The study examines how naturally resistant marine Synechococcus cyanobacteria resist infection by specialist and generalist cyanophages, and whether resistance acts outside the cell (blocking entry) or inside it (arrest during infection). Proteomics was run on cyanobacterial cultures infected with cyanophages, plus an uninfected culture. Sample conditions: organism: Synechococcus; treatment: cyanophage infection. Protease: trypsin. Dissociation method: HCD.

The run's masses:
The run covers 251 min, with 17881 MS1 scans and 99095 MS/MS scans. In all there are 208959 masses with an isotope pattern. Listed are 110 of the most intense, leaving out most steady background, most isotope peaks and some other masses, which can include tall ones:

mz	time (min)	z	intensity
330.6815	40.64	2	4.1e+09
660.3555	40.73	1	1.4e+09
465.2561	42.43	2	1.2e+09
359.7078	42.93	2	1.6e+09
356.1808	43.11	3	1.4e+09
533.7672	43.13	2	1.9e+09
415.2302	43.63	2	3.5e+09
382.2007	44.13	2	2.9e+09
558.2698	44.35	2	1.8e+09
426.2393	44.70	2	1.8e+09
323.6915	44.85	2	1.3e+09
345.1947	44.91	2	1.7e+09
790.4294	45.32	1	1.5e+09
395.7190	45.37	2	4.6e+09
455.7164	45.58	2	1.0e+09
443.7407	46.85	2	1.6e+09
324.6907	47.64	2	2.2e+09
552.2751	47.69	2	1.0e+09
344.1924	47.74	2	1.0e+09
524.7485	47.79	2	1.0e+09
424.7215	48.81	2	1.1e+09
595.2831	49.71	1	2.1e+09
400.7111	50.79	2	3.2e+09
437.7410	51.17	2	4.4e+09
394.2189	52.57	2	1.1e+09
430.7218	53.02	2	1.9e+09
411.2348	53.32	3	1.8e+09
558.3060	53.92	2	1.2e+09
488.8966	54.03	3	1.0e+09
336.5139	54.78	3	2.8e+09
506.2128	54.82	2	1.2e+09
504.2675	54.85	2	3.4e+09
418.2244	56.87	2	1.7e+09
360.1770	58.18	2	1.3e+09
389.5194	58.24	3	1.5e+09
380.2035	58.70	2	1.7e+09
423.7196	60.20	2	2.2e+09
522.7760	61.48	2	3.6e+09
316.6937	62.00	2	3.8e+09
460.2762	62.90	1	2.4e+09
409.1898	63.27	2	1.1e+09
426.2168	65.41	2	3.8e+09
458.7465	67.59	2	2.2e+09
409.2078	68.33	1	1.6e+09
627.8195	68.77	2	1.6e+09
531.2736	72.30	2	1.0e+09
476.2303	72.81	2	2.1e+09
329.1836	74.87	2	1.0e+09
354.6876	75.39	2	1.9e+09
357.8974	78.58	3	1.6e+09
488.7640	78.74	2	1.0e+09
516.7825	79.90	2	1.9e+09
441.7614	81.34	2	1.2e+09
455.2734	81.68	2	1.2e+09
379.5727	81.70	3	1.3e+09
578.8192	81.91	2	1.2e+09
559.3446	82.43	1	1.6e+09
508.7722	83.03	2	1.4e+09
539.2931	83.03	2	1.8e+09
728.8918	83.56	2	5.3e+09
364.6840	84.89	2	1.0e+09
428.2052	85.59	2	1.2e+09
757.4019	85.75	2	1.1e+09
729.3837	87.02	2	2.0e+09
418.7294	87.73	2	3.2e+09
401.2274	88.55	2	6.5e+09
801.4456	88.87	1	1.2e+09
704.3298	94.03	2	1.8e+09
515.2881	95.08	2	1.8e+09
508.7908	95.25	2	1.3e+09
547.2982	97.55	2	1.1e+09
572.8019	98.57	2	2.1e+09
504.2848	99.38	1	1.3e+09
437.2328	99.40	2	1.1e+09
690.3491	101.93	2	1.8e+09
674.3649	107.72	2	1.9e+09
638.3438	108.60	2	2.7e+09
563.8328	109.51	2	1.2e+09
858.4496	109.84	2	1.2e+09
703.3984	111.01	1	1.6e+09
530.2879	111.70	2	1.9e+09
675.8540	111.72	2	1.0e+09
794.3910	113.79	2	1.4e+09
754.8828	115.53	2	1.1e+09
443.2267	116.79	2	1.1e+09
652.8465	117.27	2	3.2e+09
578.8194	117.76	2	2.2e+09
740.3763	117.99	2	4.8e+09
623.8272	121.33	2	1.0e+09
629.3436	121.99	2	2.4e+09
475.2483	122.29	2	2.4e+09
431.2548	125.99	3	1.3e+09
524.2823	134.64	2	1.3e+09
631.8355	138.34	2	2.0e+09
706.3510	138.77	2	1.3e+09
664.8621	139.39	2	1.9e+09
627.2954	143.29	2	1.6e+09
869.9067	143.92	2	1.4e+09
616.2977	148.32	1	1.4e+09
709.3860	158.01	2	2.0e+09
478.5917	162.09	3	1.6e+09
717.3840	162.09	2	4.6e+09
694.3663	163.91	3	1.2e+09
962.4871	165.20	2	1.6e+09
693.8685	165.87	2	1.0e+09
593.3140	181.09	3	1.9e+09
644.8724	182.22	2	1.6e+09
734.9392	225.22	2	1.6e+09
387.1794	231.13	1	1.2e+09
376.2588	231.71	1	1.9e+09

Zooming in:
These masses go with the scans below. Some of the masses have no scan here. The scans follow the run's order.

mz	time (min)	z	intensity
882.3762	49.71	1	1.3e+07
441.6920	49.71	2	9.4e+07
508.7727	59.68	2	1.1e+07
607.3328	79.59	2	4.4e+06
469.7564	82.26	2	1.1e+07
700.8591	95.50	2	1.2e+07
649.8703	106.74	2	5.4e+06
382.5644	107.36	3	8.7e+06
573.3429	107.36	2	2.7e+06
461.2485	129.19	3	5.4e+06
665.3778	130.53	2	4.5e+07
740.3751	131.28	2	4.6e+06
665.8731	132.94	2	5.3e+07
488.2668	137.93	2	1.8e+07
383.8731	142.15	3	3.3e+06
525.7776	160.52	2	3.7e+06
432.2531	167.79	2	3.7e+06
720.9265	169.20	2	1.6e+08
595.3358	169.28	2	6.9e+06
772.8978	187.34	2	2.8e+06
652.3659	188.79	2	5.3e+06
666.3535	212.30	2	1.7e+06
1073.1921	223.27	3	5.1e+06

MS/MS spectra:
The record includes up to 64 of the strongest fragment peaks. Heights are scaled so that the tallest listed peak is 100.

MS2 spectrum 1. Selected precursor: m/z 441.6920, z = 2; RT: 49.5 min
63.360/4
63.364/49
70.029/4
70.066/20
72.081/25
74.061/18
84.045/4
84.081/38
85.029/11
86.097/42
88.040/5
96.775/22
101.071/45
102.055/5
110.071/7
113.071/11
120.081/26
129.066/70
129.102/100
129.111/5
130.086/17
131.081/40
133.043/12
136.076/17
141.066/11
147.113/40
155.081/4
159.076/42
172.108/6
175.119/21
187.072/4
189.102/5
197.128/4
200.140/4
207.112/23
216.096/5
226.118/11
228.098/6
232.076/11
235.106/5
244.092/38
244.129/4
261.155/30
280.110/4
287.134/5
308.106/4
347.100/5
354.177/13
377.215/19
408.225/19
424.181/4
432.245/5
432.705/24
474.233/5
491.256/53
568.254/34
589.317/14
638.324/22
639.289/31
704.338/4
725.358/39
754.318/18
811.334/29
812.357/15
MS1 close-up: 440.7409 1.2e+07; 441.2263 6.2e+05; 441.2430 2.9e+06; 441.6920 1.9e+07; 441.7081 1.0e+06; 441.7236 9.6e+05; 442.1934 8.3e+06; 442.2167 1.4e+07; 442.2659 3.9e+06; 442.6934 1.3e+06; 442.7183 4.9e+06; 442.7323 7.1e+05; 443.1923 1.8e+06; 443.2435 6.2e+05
Call: AGDAC(cam)FNK
Certainty: 99%
Fragment assignments: y1-H2O at 129.102, b2 at 129.066, a2 at 101.071, y1 at 147.113, immonium K-NH3 at 84.081, b3 at 244.092, y4 at 568.254, y5 at 639.289, y2 at 261.155, y7 at 811.334, immonium F at 120.081, y3 at 408.225, y6 at 754.318, y1-NH3 at 130.086, immonium C(cam) at 133.043, internal DAC(cam) at 347.100, immonium D at 88.040, a3 at 216.096, y2-NH3 at 244.129

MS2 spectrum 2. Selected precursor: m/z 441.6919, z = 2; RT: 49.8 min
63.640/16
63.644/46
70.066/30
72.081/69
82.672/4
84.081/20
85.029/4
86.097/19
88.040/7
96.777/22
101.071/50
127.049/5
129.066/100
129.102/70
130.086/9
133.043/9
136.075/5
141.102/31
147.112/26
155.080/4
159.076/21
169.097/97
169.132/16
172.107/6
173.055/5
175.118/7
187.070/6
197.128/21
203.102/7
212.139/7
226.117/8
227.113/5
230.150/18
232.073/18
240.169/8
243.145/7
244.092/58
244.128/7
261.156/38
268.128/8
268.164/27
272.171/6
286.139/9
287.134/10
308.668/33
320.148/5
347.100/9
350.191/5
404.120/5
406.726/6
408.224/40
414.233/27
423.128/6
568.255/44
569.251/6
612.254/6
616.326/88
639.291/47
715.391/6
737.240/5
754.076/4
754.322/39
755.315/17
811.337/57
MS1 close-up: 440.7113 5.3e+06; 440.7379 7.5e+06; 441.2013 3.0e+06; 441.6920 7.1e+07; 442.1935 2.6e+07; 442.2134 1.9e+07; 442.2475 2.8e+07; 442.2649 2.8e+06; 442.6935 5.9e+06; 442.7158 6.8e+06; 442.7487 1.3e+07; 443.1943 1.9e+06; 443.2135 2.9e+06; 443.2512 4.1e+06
Same precursor as scan 1 and at about the same time. Recurring here: that scan's b3, y1, y2, y3, y4, y5, y6 and y7.
Call: AGDAC(cam)FNK
Certainty: 99%
Fragment assignments: b2 at 129.066, y1-H2O at 129.102, b3 at 244.092, y7 at 811.337, a2 at 101.071, y5 at 639.291, y4 at 568.255, y3 at 408.224, y6 at 754.322, y2 at 261.156, y1 at 147.112, immonium K-NH3 at 84.081, y1-NH3 at 130.086, internal DAC(cam) at 347.100, immonium C(cam) at 133.043, y2-NH3 at 244.128, y2-H2O at 243.145, immonium D at 88.040, internal GDAC(cam) at 404.120, y5^2+ at 320.148

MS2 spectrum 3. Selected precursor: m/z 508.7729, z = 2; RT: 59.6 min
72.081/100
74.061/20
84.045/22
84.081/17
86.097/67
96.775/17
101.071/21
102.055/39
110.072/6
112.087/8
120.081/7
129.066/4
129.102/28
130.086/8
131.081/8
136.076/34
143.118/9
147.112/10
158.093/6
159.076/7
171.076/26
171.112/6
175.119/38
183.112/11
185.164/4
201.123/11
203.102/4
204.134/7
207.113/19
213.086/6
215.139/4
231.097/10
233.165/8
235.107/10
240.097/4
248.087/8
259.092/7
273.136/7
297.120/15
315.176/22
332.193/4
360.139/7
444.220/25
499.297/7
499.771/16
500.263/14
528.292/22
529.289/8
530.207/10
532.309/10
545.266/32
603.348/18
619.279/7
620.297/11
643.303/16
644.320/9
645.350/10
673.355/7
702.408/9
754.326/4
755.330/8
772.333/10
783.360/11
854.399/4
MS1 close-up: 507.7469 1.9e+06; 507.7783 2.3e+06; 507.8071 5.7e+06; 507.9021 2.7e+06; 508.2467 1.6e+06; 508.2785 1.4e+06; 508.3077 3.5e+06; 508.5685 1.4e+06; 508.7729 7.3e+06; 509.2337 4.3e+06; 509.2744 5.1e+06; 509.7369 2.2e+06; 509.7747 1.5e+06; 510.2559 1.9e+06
Call: EGQVASLQGK
Certainty: 90%
Fragment assignments: immonium V at 72.081, immonium L/I at 86.097, a1 at 102.055, y1-H2O at 129.102, immonium E-H2O at 84.045, immonium Q at 101.071, y6 at 603.348, immonium K-NH3 at 84.081, prec-H2O^2+ at 499.771, b3-H2O at 297.120, prec-NH3^2+ at 500.263, y5 at 532.309, y1 at 147.112, y7 at 702.408, y1-NH3 at 130.086, a2 at 159.076, y2 at 204.134, y3 at 332.193

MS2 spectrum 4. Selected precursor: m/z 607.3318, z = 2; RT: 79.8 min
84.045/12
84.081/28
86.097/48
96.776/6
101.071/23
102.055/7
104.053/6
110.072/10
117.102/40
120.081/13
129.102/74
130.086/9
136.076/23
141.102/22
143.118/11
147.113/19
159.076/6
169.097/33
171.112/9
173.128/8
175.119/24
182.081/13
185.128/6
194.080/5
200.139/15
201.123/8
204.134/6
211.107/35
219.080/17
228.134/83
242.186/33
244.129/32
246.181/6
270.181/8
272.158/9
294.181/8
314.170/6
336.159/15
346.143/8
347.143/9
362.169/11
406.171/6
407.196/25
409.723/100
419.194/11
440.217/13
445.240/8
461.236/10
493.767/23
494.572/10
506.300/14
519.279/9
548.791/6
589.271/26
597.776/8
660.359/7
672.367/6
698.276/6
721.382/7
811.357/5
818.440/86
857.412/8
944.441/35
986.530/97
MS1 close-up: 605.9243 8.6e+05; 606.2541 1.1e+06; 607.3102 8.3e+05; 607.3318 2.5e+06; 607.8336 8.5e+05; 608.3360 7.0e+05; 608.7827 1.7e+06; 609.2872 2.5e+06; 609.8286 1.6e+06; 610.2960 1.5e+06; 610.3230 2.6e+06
Call: VQPAPGGTPVYK
Certainty: 99%
Fragment assignments: y8^2+ at 409.723, y10 at 986.530, y8 at 818.440, b2 at 228.134, y1-H2O at 129.102, b2-NH3 at 211.107, internal PA at 169.097, immonium K-NH3 at 84.081, immonium Y at 136.076, immonium Q at 101.071, y10^2+ at 493.767, internal PA-CO at 141.102, y1 at 147.113, a2 at 200.139, y4 at 506.300, immonium Q-NH3 at 84.045, internal TPVY at 461.236, y1-NH3 at 130.086, y9^2+ at 445.240, y7 at 721.382, internal GT at 159.076, y11-H2O^2+ at 548.791

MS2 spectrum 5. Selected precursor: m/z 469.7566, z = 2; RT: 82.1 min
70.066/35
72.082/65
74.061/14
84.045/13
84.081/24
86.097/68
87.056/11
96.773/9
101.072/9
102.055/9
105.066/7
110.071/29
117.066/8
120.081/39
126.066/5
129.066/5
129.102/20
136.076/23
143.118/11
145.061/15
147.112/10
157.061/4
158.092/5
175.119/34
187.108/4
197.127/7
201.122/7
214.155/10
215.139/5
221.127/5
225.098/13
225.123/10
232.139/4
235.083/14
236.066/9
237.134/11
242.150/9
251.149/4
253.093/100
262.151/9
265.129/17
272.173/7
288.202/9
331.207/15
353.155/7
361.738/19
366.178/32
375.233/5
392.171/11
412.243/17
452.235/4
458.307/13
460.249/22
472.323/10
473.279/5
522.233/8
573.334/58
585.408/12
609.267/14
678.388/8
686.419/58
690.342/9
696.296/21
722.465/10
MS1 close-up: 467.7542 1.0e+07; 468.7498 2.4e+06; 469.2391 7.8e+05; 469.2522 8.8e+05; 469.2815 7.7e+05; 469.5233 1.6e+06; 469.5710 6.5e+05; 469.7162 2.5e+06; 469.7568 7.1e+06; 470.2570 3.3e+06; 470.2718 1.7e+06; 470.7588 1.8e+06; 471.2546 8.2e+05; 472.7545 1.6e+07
Call: DHLLEVGR
Certainty: 99%
Fragment assignments: b2 at 253.093, immonium L/I at 86.097, immonium V at 72.082, y5 at 573.334, y6 at 686.419, y1 at 175.119, b3 at 366.178, immonium H at 110.071, y4 at 460.249, y7^2+ at 412.243, y3 at 331.207, b2-H2O at 235.083, immonium E-H2O at 84.045, a2 at 225.098, immonium E at 102.055, y1-NH3 at 158.092, y2 at 232.139, internal HL at 251.149

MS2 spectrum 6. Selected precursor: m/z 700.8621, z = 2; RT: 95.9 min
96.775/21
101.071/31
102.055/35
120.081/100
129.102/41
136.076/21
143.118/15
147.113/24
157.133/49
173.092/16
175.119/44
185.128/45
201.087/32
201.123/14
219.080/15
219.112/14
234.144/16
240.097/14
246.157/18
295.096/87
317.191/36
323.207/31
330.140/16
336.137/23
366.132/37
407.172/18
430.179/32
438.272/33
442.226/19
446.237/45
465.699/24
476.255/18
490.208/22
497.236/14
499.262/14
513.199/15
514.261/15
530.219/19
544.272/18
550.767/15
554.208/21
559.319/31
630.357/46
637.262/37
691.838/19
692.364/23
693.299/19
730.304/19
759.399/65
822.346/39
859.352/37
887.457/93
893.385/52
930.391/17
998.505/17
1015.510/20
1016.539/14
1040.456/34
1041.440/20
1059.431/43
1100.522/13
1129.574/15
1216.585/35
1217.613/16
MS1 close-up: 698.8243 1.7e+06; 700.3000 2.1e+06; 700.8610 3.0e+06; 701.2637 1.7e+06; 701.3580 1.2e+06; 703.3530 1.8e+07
Call: no reliable match

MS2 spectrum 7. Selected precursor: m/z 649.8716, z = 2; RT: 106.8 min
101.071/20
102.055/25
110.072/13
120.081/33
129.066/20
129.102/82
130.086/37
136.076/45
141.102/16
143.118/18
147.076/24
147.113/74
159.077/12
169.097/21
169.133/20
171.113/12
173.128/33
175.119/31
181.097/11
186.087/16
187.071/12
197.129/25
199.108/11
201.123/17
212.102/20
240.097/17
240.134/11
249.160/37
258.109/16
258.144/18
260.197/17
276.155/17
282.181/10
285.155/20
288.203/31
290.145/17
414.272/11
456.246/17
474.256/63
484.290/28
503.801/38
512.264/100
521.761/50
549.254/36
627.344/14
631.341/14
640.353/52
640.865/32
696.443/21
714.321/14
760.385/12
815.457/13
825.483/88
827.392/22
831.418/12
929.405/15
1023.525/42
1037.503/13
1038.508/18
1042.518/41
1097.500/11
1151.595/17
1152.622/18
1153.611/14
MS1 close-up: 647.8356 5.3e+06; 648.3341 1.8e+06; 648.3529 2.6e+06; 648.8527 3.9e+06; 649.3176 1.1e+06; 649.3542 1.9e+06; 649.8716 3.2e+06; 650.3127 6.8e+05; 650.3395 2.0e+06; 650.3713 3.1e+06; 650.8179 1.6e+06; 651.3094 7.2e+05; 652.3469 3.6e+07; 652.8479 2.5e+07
Call: RVLDIVEPTEK
Certainty: 99%
Fragment assignments: b7 at 825.483, y1-H2O at 129.102, y1 at 147.113, y4 at 474.256, y1-NH3 at 130.086, prec-H2O^2+ at 640.865, b4 at 484.290, immonium E at 102.055, b6 at 696.443, b10 at 1152.622, y2-H2O at 258.144, y4-H2O at 456.246, y2 at 276.155, y7 at 815.457

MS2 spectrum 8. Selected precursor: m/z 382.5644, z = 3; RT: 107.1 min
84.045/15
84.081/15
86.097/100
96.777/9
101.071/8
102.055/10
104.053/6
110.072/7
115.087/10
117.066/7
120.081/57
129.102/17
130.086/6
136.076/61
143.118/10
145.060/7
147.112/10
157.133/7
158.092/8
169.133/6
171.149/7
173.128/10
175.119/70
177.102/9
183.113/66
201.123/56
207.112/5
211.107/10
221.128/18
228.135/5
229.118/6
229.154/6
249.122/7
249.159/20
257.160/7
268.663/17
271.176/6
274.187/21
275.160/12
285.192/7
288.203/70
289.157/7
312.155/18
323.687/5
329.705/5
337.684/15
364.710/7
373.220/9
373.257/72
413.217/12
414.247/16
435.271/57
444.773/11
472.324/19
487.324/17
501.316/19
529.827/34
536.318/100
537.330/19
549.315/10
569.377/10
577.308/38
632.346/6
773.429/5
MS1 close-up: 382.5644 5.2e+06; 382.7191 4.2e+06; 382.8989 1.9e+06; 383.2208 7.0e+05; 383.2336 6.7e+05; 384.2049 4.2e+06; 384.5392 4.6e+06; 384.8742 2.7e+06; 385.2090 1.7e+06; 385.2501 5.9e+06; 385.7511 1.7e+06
Call: SGIRYPVVVR
Certainty: 99%
Fragment assignments: immonium L/I at 86.097, y3 at 373.257, y1 at 175.119, immonium Y at 136.076, b5 at 577.308, y9^2+ at 529.827, y2 at 274.187, y8^2+ at 501.316, y4 at 472.324, b4 at 414.247, b6^2+ at 337.684, y7^2+ at 444.773, y5 at 569.377, a5 at 549.315, y1-NH3 at 158.092, b2 at 145.060, y2-NH3 at 257.160, b5^2+ at 289.157, y5^2+ at 285.192, a2 at 117.066, b7 at 773.429

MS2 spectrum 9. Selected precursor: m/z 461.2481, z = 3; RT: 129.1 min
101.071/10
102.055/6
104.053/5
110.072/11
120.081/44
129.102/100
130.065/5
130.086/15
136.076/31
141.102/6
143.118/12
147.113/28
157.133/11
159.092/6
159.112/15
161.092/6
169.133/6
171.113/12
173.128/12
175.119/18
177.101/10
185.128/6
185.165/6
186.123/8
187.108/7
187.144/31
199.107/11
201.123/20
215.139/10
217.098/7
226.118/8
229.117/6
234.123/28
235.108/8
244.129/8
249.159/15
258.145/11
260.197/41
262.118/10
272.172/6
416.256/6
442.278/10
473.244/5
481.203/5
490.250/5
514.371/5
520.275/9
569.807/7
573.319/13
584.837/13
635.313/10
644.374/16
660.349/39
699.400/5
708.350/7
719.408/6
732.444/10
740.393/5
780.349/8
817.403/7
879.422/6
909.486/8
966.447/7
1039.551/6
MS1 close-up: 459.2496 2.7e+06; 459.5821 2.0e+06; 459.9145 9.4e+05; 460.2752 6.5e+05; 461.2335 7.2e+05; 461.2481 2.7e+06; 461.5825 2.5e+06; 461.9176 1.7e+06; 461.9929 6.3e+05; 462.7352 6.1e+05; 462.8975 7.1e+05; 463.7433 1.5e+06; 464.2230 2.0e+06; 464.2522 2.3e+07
Call: (cam)-VSVGLEHIDDIK
Certainty: 75%
Fragment assignments: a1 at 129.102, y2 at 260.197, y1 at 147.113, y1-NH3 at 130.086, immonium H at 110.072, y9^2+ at 520.275, b2 at 244.129, b2-H2O at 226.118, y10^2+ at 569.807, immonium E at 102.055, y6 at 740.393, y4 at 490.250, internal HIDD at 481.203

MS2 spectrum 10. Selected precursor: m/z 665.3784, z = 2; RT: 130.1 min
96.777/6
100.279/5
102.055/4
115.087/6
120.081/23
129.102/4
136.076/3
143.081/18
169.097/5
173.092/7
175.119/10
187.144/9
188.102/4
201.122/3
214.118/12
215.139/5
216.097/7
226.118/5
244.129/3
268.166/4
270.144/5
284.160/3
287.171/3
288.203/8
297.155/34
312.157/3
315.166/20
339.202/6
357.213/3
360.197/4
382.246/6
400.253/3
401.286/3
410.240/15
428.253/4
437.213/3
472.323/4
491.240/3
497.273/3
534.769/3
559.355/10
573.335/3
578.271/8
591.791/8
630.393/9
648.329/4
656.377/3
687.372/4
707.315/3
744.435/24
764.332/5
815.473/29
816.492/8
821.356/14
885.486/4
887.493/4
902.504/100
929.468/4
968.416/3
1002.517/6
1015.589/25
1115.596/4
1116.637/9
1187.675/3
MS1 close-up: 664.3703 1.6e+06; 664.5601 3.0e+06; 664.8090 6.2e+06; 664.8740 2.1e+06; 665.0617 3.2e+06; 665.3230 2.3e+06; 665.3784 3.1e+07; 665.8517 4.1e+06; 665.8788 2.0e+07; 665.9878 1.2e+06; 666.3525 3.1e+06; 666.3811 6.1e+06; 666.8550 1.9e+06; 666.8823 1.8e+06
Call: AAATISANASAIIR
Certainty: 99%
Fragment assignments: y9 at 902.504, b4-H2O at 297.155, y8 at 815.473, y10 at 1015.589, y7 at 744.435, b4 at 315.166, b2 at 143.081, b5-H2O at 410.240, b3 at 214.118, y1 at 175.119, y5 at 559.355, internal TI-CO at 187.144, y11 at 1116.637, y6 at 630.393, y2 at 288.203, internal AT at 173.092, a2 at 115.087, internal AAT-H2O at 226.118, internal TI at 215.139, b11 at 929.468, b5 at 428.253, y4 at 472.323, a5 at 400.253, b6-H2O at 497.273, prec-H2O^2+ at 656.377, internal AAT at 244.129, internal IS at 201.122, a4 at 287.171, internal AATI at 357.213, y12 at 1187.675, y3 at 401.286

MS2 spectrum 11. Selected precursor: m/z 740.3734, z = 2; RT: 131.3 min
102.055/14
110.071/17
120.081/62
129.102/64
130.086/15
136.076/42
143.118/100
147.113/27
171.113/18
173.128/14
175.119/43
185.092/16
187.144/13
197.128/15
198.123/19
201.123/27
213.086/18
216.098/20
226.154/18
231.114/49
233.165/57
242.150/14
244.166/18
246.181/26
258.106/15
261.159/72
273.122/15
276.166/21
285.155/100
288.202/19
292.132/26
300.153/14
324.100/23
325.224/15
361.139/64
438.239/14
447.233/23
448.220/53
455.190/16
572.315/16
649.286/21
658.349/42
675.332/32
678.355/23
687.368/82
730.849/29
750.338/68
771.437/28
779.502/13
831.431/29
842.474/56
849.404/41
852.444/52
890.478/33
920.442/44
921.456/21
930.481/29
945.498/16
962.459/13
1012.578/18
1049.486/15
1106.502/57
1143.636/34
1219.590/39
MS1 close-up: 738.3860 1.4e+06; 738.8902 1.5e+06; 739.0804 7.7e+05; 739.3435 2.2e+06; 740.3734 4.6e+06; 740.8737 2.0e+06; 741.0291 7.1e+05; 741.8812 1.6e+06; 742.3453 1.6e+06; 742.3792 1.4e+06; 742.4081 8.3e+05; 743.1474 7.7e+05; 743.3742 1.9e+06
Call: IFLGEAVTSDSANR
Certainty: 99%
Fragment assignments: b2 at 261.159, y7 at 750.338, immonium F at 120.081, a2 at 233.165, y11 at 1106.502, y9 at 920.442, y1 at 175.119, y8 at 849.404, y12 at 1219.590, y4 at 447.233, y6 at 649.286, y10 at 1049.486, internal GEA at 258.106, immonium E at 102.055, internal LGE at 300.153

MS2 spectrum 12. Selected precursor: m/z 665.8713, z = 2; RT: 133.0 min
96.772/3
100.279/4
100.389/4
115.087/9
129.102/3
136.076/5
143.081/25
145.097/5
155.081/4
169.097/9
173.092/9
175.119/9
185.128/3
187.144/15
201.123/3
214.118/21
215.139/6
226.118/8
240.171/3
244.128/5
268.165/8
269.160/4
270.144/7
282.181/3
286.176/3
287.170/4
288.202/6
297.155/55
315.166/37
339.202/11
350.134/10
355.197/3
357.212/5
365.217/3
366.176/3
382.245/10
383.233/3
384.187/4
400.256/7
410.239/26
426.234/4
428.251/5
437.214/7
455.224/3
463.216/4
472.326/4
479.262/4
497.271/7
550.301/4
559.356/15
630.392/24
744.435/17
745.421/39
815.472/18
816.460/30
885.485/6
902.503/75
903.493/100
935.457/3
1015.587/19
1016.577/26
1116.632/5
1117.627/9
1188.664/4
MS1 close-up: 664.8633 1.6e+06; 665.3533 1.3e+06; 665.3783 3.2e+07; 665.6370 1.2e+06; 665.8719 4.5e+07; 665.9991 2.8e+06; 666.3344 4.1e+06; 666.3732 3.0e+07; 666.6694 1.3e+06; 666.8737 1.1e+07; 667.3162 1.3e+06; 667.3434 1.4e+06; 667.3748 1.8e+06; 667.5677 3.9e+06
Compared with scan 10, this peptide measures about 0.99 Da heavier. Shared peaks include that scan's b3, b4, b5, y1, y2, y4, y5 and y6. Shifted by that mass: that scan's y7 to 745.421, y8 to 816.460, y9 to 903.493, y10 to 1016.577, y11 to 1117.627.
Call: AAATISAN(deam)ASAIIR
Certainty: 98%
Fragment assignments: y9 at 903.493, b4-H2O at 297.155, y7 at 745.421, b4 at 315.166, y8 at 816.460, b5-H2O at 410.239, y10 at 1016.577, b2 at 143.081, y6 at 630.392, b3 at 214.118, internal TI-CO at 187.144, y5 at 559.356, internal AT at 173.092, y1 at 175.119, a2 at 115.087, y11 at 1117.627, internal AAT-H2O at 226.118, internal ATI-H2O at 268.165, a5 at 400.256, b6-H2O at 497.271, y2 at 288.202, y9-H2O at 885.485, internal TI at 215.139, internal AAT at 244.128, internal AT-CO at 145.097, internal AATI at 357.212, b5 at 428.251, a4 at 287.170, y4 at 472.326, y11-H2O^2+ at 550.301, y12 at 1188.664, internal AT-H2O at 155.081, internal IS at 201.123, internal AI at 185.128, internal ATI at 286.176

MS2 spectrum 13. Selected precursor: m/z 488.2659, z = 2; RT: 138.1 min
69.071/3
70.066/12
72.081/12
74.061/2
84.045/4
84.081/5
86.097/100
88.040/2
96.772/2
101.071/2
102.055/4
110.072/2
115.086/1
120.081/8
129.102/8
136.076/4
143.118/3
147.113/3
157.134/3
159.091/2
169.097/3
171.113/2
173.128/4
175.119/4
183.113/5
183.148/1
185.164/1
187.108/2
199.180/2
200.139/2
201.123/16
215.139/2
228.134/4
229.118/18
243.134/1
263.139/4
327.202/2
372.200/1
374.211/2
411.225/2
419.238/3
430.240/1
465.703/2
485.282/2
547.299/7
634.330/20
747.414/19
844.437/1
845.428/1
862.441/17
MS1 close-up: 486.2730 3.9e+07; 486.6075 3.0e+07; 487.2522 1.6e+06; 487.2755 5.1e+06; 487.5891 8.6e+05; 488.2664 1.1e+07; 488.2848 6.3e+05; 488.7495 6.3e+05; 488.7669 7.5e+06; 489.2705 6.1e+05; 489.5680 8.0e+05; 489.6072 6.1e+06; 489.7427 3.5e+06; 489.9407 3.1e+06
Call: IDLSQRPF
Certainty: 99%
Fragment assignments: immonium L/I at 86.097, y5 at 634.330, y6 at 747.414, b2 at 229.118, y7 at 862.441, a2 at 201.123, immonium P at 70.066, immonium F at 120.081, y4 at 547.299, immonium Q-NH3 at 84.045, y2 at 263.139, y3 at 419.238, immonium Q at 101.071, immonium D at 88.040, internal LSQR at 485.282, y6^2+ at 374.211, b4-H2O at 411.225, y7-H2O at 844.437, internal SQR at 372.200

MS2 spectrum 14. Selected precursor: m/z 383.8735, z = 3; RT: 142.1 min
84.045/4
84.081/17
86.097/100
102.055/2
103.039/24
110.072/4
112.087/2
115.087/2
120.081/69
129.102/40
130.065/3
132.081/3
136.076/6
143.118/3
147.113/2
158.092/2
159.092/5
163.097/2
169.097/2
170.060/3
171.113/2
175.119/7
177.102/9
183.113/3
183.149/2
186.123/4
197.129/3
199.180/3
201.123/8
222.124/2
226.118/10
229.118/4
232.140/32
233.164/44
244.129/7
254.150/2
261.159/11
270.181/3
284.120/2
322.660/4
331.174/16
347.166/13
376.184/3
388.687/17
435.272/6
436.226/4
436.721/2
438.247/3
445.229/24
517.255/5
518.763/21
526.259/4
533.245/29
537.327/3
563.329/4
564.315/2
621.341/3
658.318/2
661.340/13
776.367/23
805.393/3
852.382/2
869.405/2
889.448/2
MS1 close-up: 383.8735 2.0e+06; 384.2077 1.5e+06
Call: LFLDKWDGR
Certainty: 99%
Fragment assignments: immonium L/I at 86.097, immonium F at 120.081, a2 at 233.164, y2 at 232.140, y4 at 533.245, y7^2+ at 445.229, y6 at 776.367, y8^2+ at 518.763, y6^2+ at 388.687, immonium K-NH3 at 84.081, y5^2+ at 331.174, y5 at 661.340, y3 at 347.166, b2 at 261.159, internal LD-CO at 201.123, y1 at 175.119, internal DK at 244.129, immonium W at 159.092, y5-NH3^2+ at 322.660, y7-H2O^2+ at 436.226, internal LD at 229.118, internal FLD at 376.184, y7-NH3^2+ at 436.721, y1-NH3 at 158.092, y7 at 889.448, immonium R-NH3 at 112.087

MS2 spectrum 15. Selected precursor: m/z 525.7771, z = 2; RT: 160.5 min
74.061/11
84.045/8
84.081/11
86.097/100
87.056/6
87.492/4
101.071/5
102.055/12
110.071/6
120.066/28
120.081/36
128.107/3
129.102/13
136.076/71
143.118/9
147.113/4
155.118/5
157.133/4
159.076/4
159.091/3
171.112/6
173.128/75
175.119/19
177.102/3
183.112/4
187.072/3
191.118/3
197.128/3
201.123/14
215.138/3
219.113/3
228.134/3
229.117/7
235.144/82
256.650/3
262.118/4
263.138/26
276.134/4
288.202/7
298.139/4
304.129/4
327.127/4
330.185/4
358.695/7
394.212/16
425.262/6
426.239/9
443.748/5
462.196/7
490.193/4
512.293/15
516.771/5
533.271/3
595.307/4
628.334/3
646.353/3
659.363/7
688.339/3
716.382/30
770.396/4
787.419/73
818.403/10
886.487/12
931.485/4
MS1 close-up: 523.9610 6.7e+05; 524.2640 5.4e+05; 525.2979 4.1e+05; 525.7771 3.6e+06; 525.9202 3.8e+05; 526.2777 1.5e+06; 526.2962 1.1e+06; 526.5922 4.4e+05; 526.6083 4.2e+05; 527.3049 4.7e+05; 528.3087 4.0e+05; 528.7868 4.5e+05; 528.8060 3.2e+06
Call: KAADFLDGLT
Certainty: 90%
Fragment assignments: immonium L/I at 86.097, immonium F at 120.081, y1 at 120.066, y1-H2O at 102.055, immonium T at 74.061, immonium K-NH3 at 84.081, b8 at 818.403, prec-H2O^2+ at 516.771, b9 at 931.485, b2-NH3 at 183.112, b5 at 533.271, b6 at 646.353, y2-H2O at 215.138

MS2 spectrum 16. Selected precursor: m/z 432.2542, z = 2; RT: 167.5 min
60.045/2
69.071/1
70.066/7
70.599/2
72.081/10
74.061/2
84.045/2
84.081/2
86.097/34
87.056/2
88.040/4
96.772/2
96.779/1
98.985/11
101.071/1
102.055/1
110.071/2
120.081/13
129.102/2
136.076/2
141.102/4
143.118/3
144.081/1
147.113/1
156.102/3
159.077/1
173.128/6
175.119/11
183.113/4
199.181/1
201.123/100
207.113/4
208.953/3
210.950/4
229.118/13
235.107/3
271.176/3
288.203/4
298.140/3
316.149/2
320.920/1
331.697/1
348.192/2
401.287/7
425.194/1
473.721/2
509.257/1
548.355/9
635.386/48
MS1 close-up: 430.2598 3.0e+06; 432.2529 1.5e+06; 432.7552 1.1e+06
Call: DISFILR
Certainty: 95%
Fragment assignments: a2 at 201.123, y5 at 635.386, immonium L/I at 86.097, immonium F at 120.081, b2 at 229.118, y1 at 175.119, y4 at 548.355, y3 at 401.287, internal SF-CO at 207.113, y2 at 288.203, a1 at 88.040, internal SF at 235.107, y2-NH3 at 271.176, b3-H2O at 298.140, internal ISF at 348.192, immonium S at 60.045, b3 at 316.149

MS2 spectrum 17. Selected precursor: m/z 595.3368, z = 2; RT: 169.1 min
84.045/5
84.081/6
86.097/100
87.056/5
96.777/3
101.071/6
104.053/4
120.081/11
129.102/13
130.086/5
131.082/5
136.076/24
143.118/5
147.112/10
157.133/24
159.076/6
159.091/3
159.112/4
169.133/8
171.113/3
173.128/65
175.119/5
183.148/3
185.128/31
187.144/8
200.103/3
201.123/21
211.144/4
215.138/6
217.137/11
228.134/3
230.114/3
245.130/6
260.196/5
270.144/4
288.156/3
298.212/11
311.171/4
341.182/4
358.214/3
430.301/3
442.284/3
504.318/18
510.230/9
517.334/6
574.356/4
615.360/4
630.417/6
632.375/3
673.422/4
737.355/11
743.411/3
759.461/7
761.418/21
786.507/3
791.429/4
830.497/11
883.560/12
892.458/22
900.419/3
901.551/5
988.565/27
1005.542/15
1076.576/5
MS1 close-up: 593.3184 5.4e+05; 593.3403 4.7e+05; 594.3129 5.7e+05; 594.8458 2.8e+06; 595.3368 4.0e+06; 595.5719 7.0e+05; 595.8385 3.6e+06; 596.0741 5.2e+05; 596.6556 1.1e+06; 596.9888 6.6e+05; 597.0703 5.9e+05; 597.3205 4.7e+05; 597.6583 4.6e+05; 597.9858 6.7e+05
Call: LALMEQPFIK
Certainty: 99%
Fragment assignments: immonium L/I at 86.097, b2 at 185.128, a2 at 157.133, y7 at 892.458, y6 at 761.418, y4 at 504.318, y8 at 1005.542, y1-H2O at 129.102, internal LM-CO at 217.137, immonium F at 120.081, b3 at 298.212, y1 at 147.112, internal LM at 245.130, immonium K-NH3 at 84.081, immonium Q at 101.071, y1-NH3 at 130.086, y9 at 1076.576, y2 at 260.196, immonium E-H2O at 84.045, immonium M at 104.053, y5 at 632.375, internal PFI at 358.214, y6-H2O at 743.411

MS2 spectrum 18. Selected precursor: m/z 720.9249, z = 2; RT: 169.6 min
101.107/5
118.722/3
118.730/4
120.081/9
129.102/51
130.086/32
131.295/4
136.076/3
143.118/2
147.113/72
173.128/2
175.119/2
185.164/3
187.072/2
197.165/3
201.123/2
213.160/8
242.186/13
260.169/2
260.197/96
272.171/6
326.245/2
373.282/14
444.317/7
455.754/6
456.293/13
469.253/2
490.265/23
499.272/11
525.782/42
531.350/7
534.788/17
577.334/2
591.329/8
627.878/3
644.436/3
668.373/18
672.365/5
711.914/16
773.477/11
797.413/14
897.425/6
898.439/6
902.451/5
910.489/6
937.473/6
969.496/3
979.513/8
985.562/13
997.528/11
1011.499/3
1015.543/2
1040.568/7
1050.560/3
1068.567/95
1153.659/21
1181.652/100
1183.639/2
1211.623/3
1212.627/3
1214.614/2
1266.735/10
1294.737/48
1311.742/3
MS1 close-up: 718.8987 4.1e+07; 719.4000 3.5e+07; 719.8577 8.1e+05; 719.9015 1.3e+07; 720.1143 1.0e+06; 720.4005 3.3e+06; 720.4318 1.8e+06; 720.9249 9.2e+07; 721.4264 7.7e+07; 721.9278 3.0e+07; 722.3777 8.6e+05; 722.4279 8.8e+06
Call: VSIRPDEISAILK
Certainty: 99%
Fragment assignments: b11 at 1181.652, y2 at 260.197, b10 at 1068.567, y1 at 147.113, y1-H2O at 129.102, b12 at 1294.737, b10-H2O^2+ at 525.782, y1-NH3 at 130.086, b9-H2O^2+ at 490.265, a11 at 1153.659, b6 at 668.373, b10^2+ at 534.788, prec-H2O^2+ at 711.914, y3 at 373.282, b7 at 797.413, y9 at 985.562, y2-H2O at 242.186, b4 at 456.293, y7 at 773.477, b9^2+ at 499.272, b9 at 997.528, a12 at 1266.735, b11^2+ at 591.329, b9-H2O at 979.513, y5 at 531.350, a10 at 1040.568, y4 at 444.317, b8^2+ at 455.754, b8 at 910.489, immonium K at 101.107, y11^2+ at 627.878, b10-H2O at 1050.560, y6 at 644.436, internal SI at 201.123, internal SI-CO at 173.128

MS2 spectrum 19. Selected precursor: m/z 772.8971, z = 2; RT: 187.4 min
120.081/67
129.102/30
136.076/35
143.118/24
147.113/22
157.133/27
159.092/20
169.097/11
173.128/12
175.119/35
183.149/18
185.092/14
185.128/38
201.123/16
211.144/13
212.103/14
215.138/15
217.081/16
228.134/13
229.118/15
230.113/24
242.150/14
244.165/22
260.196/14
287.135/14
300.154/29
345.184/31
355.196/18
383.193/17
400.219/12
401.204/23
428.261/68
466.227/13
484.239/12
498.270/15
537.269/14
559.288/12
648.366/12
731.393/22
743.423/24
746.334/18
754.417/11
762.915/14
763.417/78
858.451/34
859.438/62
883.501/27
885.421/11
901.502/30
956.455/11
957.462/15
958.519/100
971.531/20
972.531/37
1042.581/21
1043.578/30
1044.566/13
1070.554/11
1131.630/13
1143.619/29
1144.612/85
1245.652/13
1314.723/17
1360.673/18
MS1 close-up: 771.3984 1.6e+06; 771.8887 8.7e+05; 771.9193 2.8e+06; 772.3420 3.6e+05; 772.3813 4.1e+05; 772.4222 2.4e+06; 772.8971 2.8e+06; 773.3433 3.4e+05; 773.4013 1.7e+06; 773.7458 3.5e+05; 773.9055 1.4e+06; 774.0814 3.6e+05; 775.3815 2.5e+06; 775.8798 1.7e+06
Call: IADTWGGINLEDIK
Certainty: 90%
Fragment assignments: y9 at 958.519, b2 at 185.128, y8 at 901.502, y1-H2O at 129.102, b3 at 300.154, a2 at 157.133, b4 at 401.204, y6 at 731.393, y1 at 147.113, immonium W at 159.092, y12 at 1360.673, b4-H2O at 383.193, y2 at 260.196, y11 at 1245.652, internal GGI at 228.134

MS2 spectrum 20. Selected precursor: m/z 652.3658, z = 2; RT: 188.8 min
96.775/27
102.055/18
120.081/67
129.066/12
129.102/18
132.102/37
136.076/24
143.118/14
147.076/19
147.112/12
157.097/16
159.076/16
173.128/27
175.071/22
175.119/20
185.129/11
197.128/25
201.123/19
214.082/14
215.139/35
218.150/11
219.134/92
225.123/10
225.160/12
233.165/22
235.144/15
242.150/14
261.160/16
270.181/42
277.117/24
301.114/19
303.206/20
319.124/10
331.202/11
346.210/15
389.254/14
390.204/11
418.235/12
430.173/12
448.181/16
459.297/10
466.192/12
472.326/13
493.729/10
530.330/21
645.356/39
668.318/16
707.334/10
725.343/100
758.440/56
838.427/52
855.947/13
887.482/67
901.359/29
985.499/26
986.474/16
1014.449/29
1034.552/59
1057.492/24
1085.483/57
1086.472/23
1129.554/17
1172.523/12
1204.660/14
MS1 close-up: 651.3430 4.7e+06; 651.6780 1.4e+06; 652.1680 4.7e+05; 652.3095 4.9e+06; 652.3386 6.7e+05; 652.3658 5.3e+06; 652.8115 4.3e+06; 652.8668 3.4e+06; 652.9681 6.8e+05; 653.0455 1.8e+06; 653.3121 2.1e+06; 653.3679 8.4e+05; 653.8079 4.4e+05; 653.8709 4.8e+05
Call: VGLFELDALQAK
Certainty: 99%
Fragment assignments: immonium F at 120.081, y8 at 887.482, y9 at 1034.552, y7 at 758.440, b3 at 270.181, y6 at 645.356, y5 at 530.330, y2-NH3 at 201.123, immonium E at 102.055, a2 at 129.102, b2 at 157.097, y3 at 346.210, y11 at 1204.660, y1 at 147.112, y2 at 218.150, internal LFE at 390.204, y4 at 459.297

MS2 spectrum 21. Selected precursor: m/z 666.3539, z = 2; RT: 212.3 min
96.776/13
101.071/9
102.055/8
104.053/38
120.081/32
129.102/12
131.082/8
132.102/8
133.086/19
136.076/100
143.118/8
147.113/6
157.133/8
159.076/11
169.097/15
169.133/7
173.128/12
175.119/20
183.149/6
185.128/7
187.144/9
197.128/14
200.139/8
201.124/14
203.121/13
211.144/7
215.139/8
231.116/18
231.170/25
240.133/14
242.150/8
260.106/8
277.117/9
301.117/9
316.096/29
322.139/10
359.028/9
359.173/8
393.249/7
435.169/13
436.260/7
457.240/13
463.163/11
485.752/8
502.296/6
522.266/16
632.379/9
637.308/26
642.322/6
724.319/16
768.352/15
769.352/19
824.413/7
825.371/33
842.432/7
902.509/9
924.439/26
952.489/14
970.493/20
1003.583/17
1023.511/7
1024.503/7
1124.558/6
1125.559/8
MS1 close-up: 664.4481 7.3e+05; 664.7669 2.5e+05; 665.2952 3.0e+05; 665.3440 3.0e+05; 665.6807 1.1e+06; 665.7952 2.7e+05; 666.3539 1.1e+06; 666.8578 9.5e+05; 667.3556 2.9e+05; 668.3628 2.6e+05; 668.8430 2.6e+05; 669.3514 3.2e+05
Call: SGLQNAASIAGMVL
Certainty: 85%
Fragment assignments: immonium M at 104.053, y2 at 231.170, b11 at 970.493, b3-H2O at 240.133, b11-H2O at 952.489, immonium Q at 101.071, y1 at 132.102, b9-H2O at 824.413, b9 at 842.432, b7 at 642.322

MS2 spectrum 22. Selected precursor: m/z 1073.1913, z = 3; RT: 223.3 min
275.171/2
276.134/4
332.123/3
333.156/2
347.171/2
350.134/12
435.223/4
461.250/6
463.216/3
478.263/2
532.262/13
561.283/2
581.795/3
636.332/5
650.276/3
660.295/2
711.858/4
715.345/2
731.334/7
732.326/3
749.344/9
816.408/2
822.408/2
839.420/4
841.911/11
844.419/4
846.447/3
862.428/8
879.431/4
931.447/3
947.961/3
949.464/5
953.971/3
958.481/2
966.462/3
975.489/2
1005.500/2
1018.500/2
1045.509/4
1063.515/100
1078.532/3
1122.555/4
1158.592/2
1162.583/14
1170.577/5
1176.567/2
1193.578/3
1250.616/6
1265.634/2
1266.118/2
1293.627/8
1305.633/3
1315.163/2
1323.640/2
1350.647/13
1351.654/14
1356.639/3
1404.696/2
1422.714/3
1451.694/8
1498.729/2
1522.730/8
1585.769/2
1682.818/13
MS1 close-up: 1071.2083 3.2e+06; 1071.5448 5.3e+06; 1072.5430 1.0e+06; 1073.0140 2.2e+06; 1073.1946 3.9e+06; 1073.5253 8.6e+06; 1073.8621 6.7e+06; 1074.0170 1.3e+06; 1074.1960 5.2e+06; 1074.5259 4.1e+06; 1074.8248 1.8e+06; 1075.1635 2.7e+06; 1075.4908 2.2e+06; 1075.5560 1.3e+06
Call: GFAASDTVLSSSSLVSSVATGMVPSGWSATTTR
Certainty: 99%
Fragment assignments: y10 at 1063.515, y11 at 1162.583, y13 isotope at 1351.654, y13 at 1350.647, y10^2+ at 532.262, b8 at 749.344, y12 at 1293.627, b9 at 862.428, y15 at 1522.730, y14 at 1451.694, b8-H2O at 731.334, b10 at 949.464, y6 at 636.332, b9-H2O at 844.419, b3 at 276.134, y8 at 879.431, y10-H2O at 1045.509, y9 at 966.462, b15 at 1422.714, b7 at 650.276, y11^2+ at 581.795, b10-H2O at 931.447, y19^2+ at 947.961, b14-H2O at 1305.633, b4 at 347.171, y31-NH3^2+ at 1498.729, b14 at 1323.640, y7 at 822.408, b15-H2O at 1404.696, y4 at 478.263

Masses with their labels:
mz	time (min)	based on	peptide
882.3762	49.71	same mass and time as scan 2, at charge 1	AGDAC(cam)FNK
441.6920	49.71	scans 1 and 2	AGDAC(cam)FNK
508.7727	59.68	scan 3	EGQVASLQGK
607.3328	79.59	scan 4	VQPAPGGTPVYK
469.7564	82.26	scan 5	DHLLEVGR
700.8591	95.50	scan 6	unlabelled
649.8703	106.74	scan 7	RVLDIVEPTEK
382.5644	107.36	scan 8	SGIRYPVVVR
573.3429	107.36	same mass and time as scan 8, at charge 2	SGIRYPVVVR
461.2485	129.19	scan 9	(cam)-VSVGLEHIDDIK (uncertain)
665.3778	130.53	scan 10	AAATISANASAIIR
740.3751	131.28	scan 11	IFLGEAVTSDSANR
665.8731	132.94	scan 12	AAATISAN(deam)ASAIIR
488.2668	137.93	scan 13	IDLSQRPF
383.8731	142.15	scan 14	LFLDKWDGR
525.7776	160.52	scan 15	KAADFLDGLT
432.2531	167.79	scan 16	DISFILR
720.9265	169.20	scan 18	VSIRPDEISAILK
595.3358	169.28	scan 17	LALMEQPFIK
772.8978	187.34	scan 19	IADTWGGINLEDIK
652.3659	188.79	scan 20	VGLFELDALQAK
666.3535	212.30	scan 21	SGLQNAASIAGMVL
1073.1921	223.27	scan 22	GFAASDTVLSSSSLVSSVATGMVPSGWSATTTR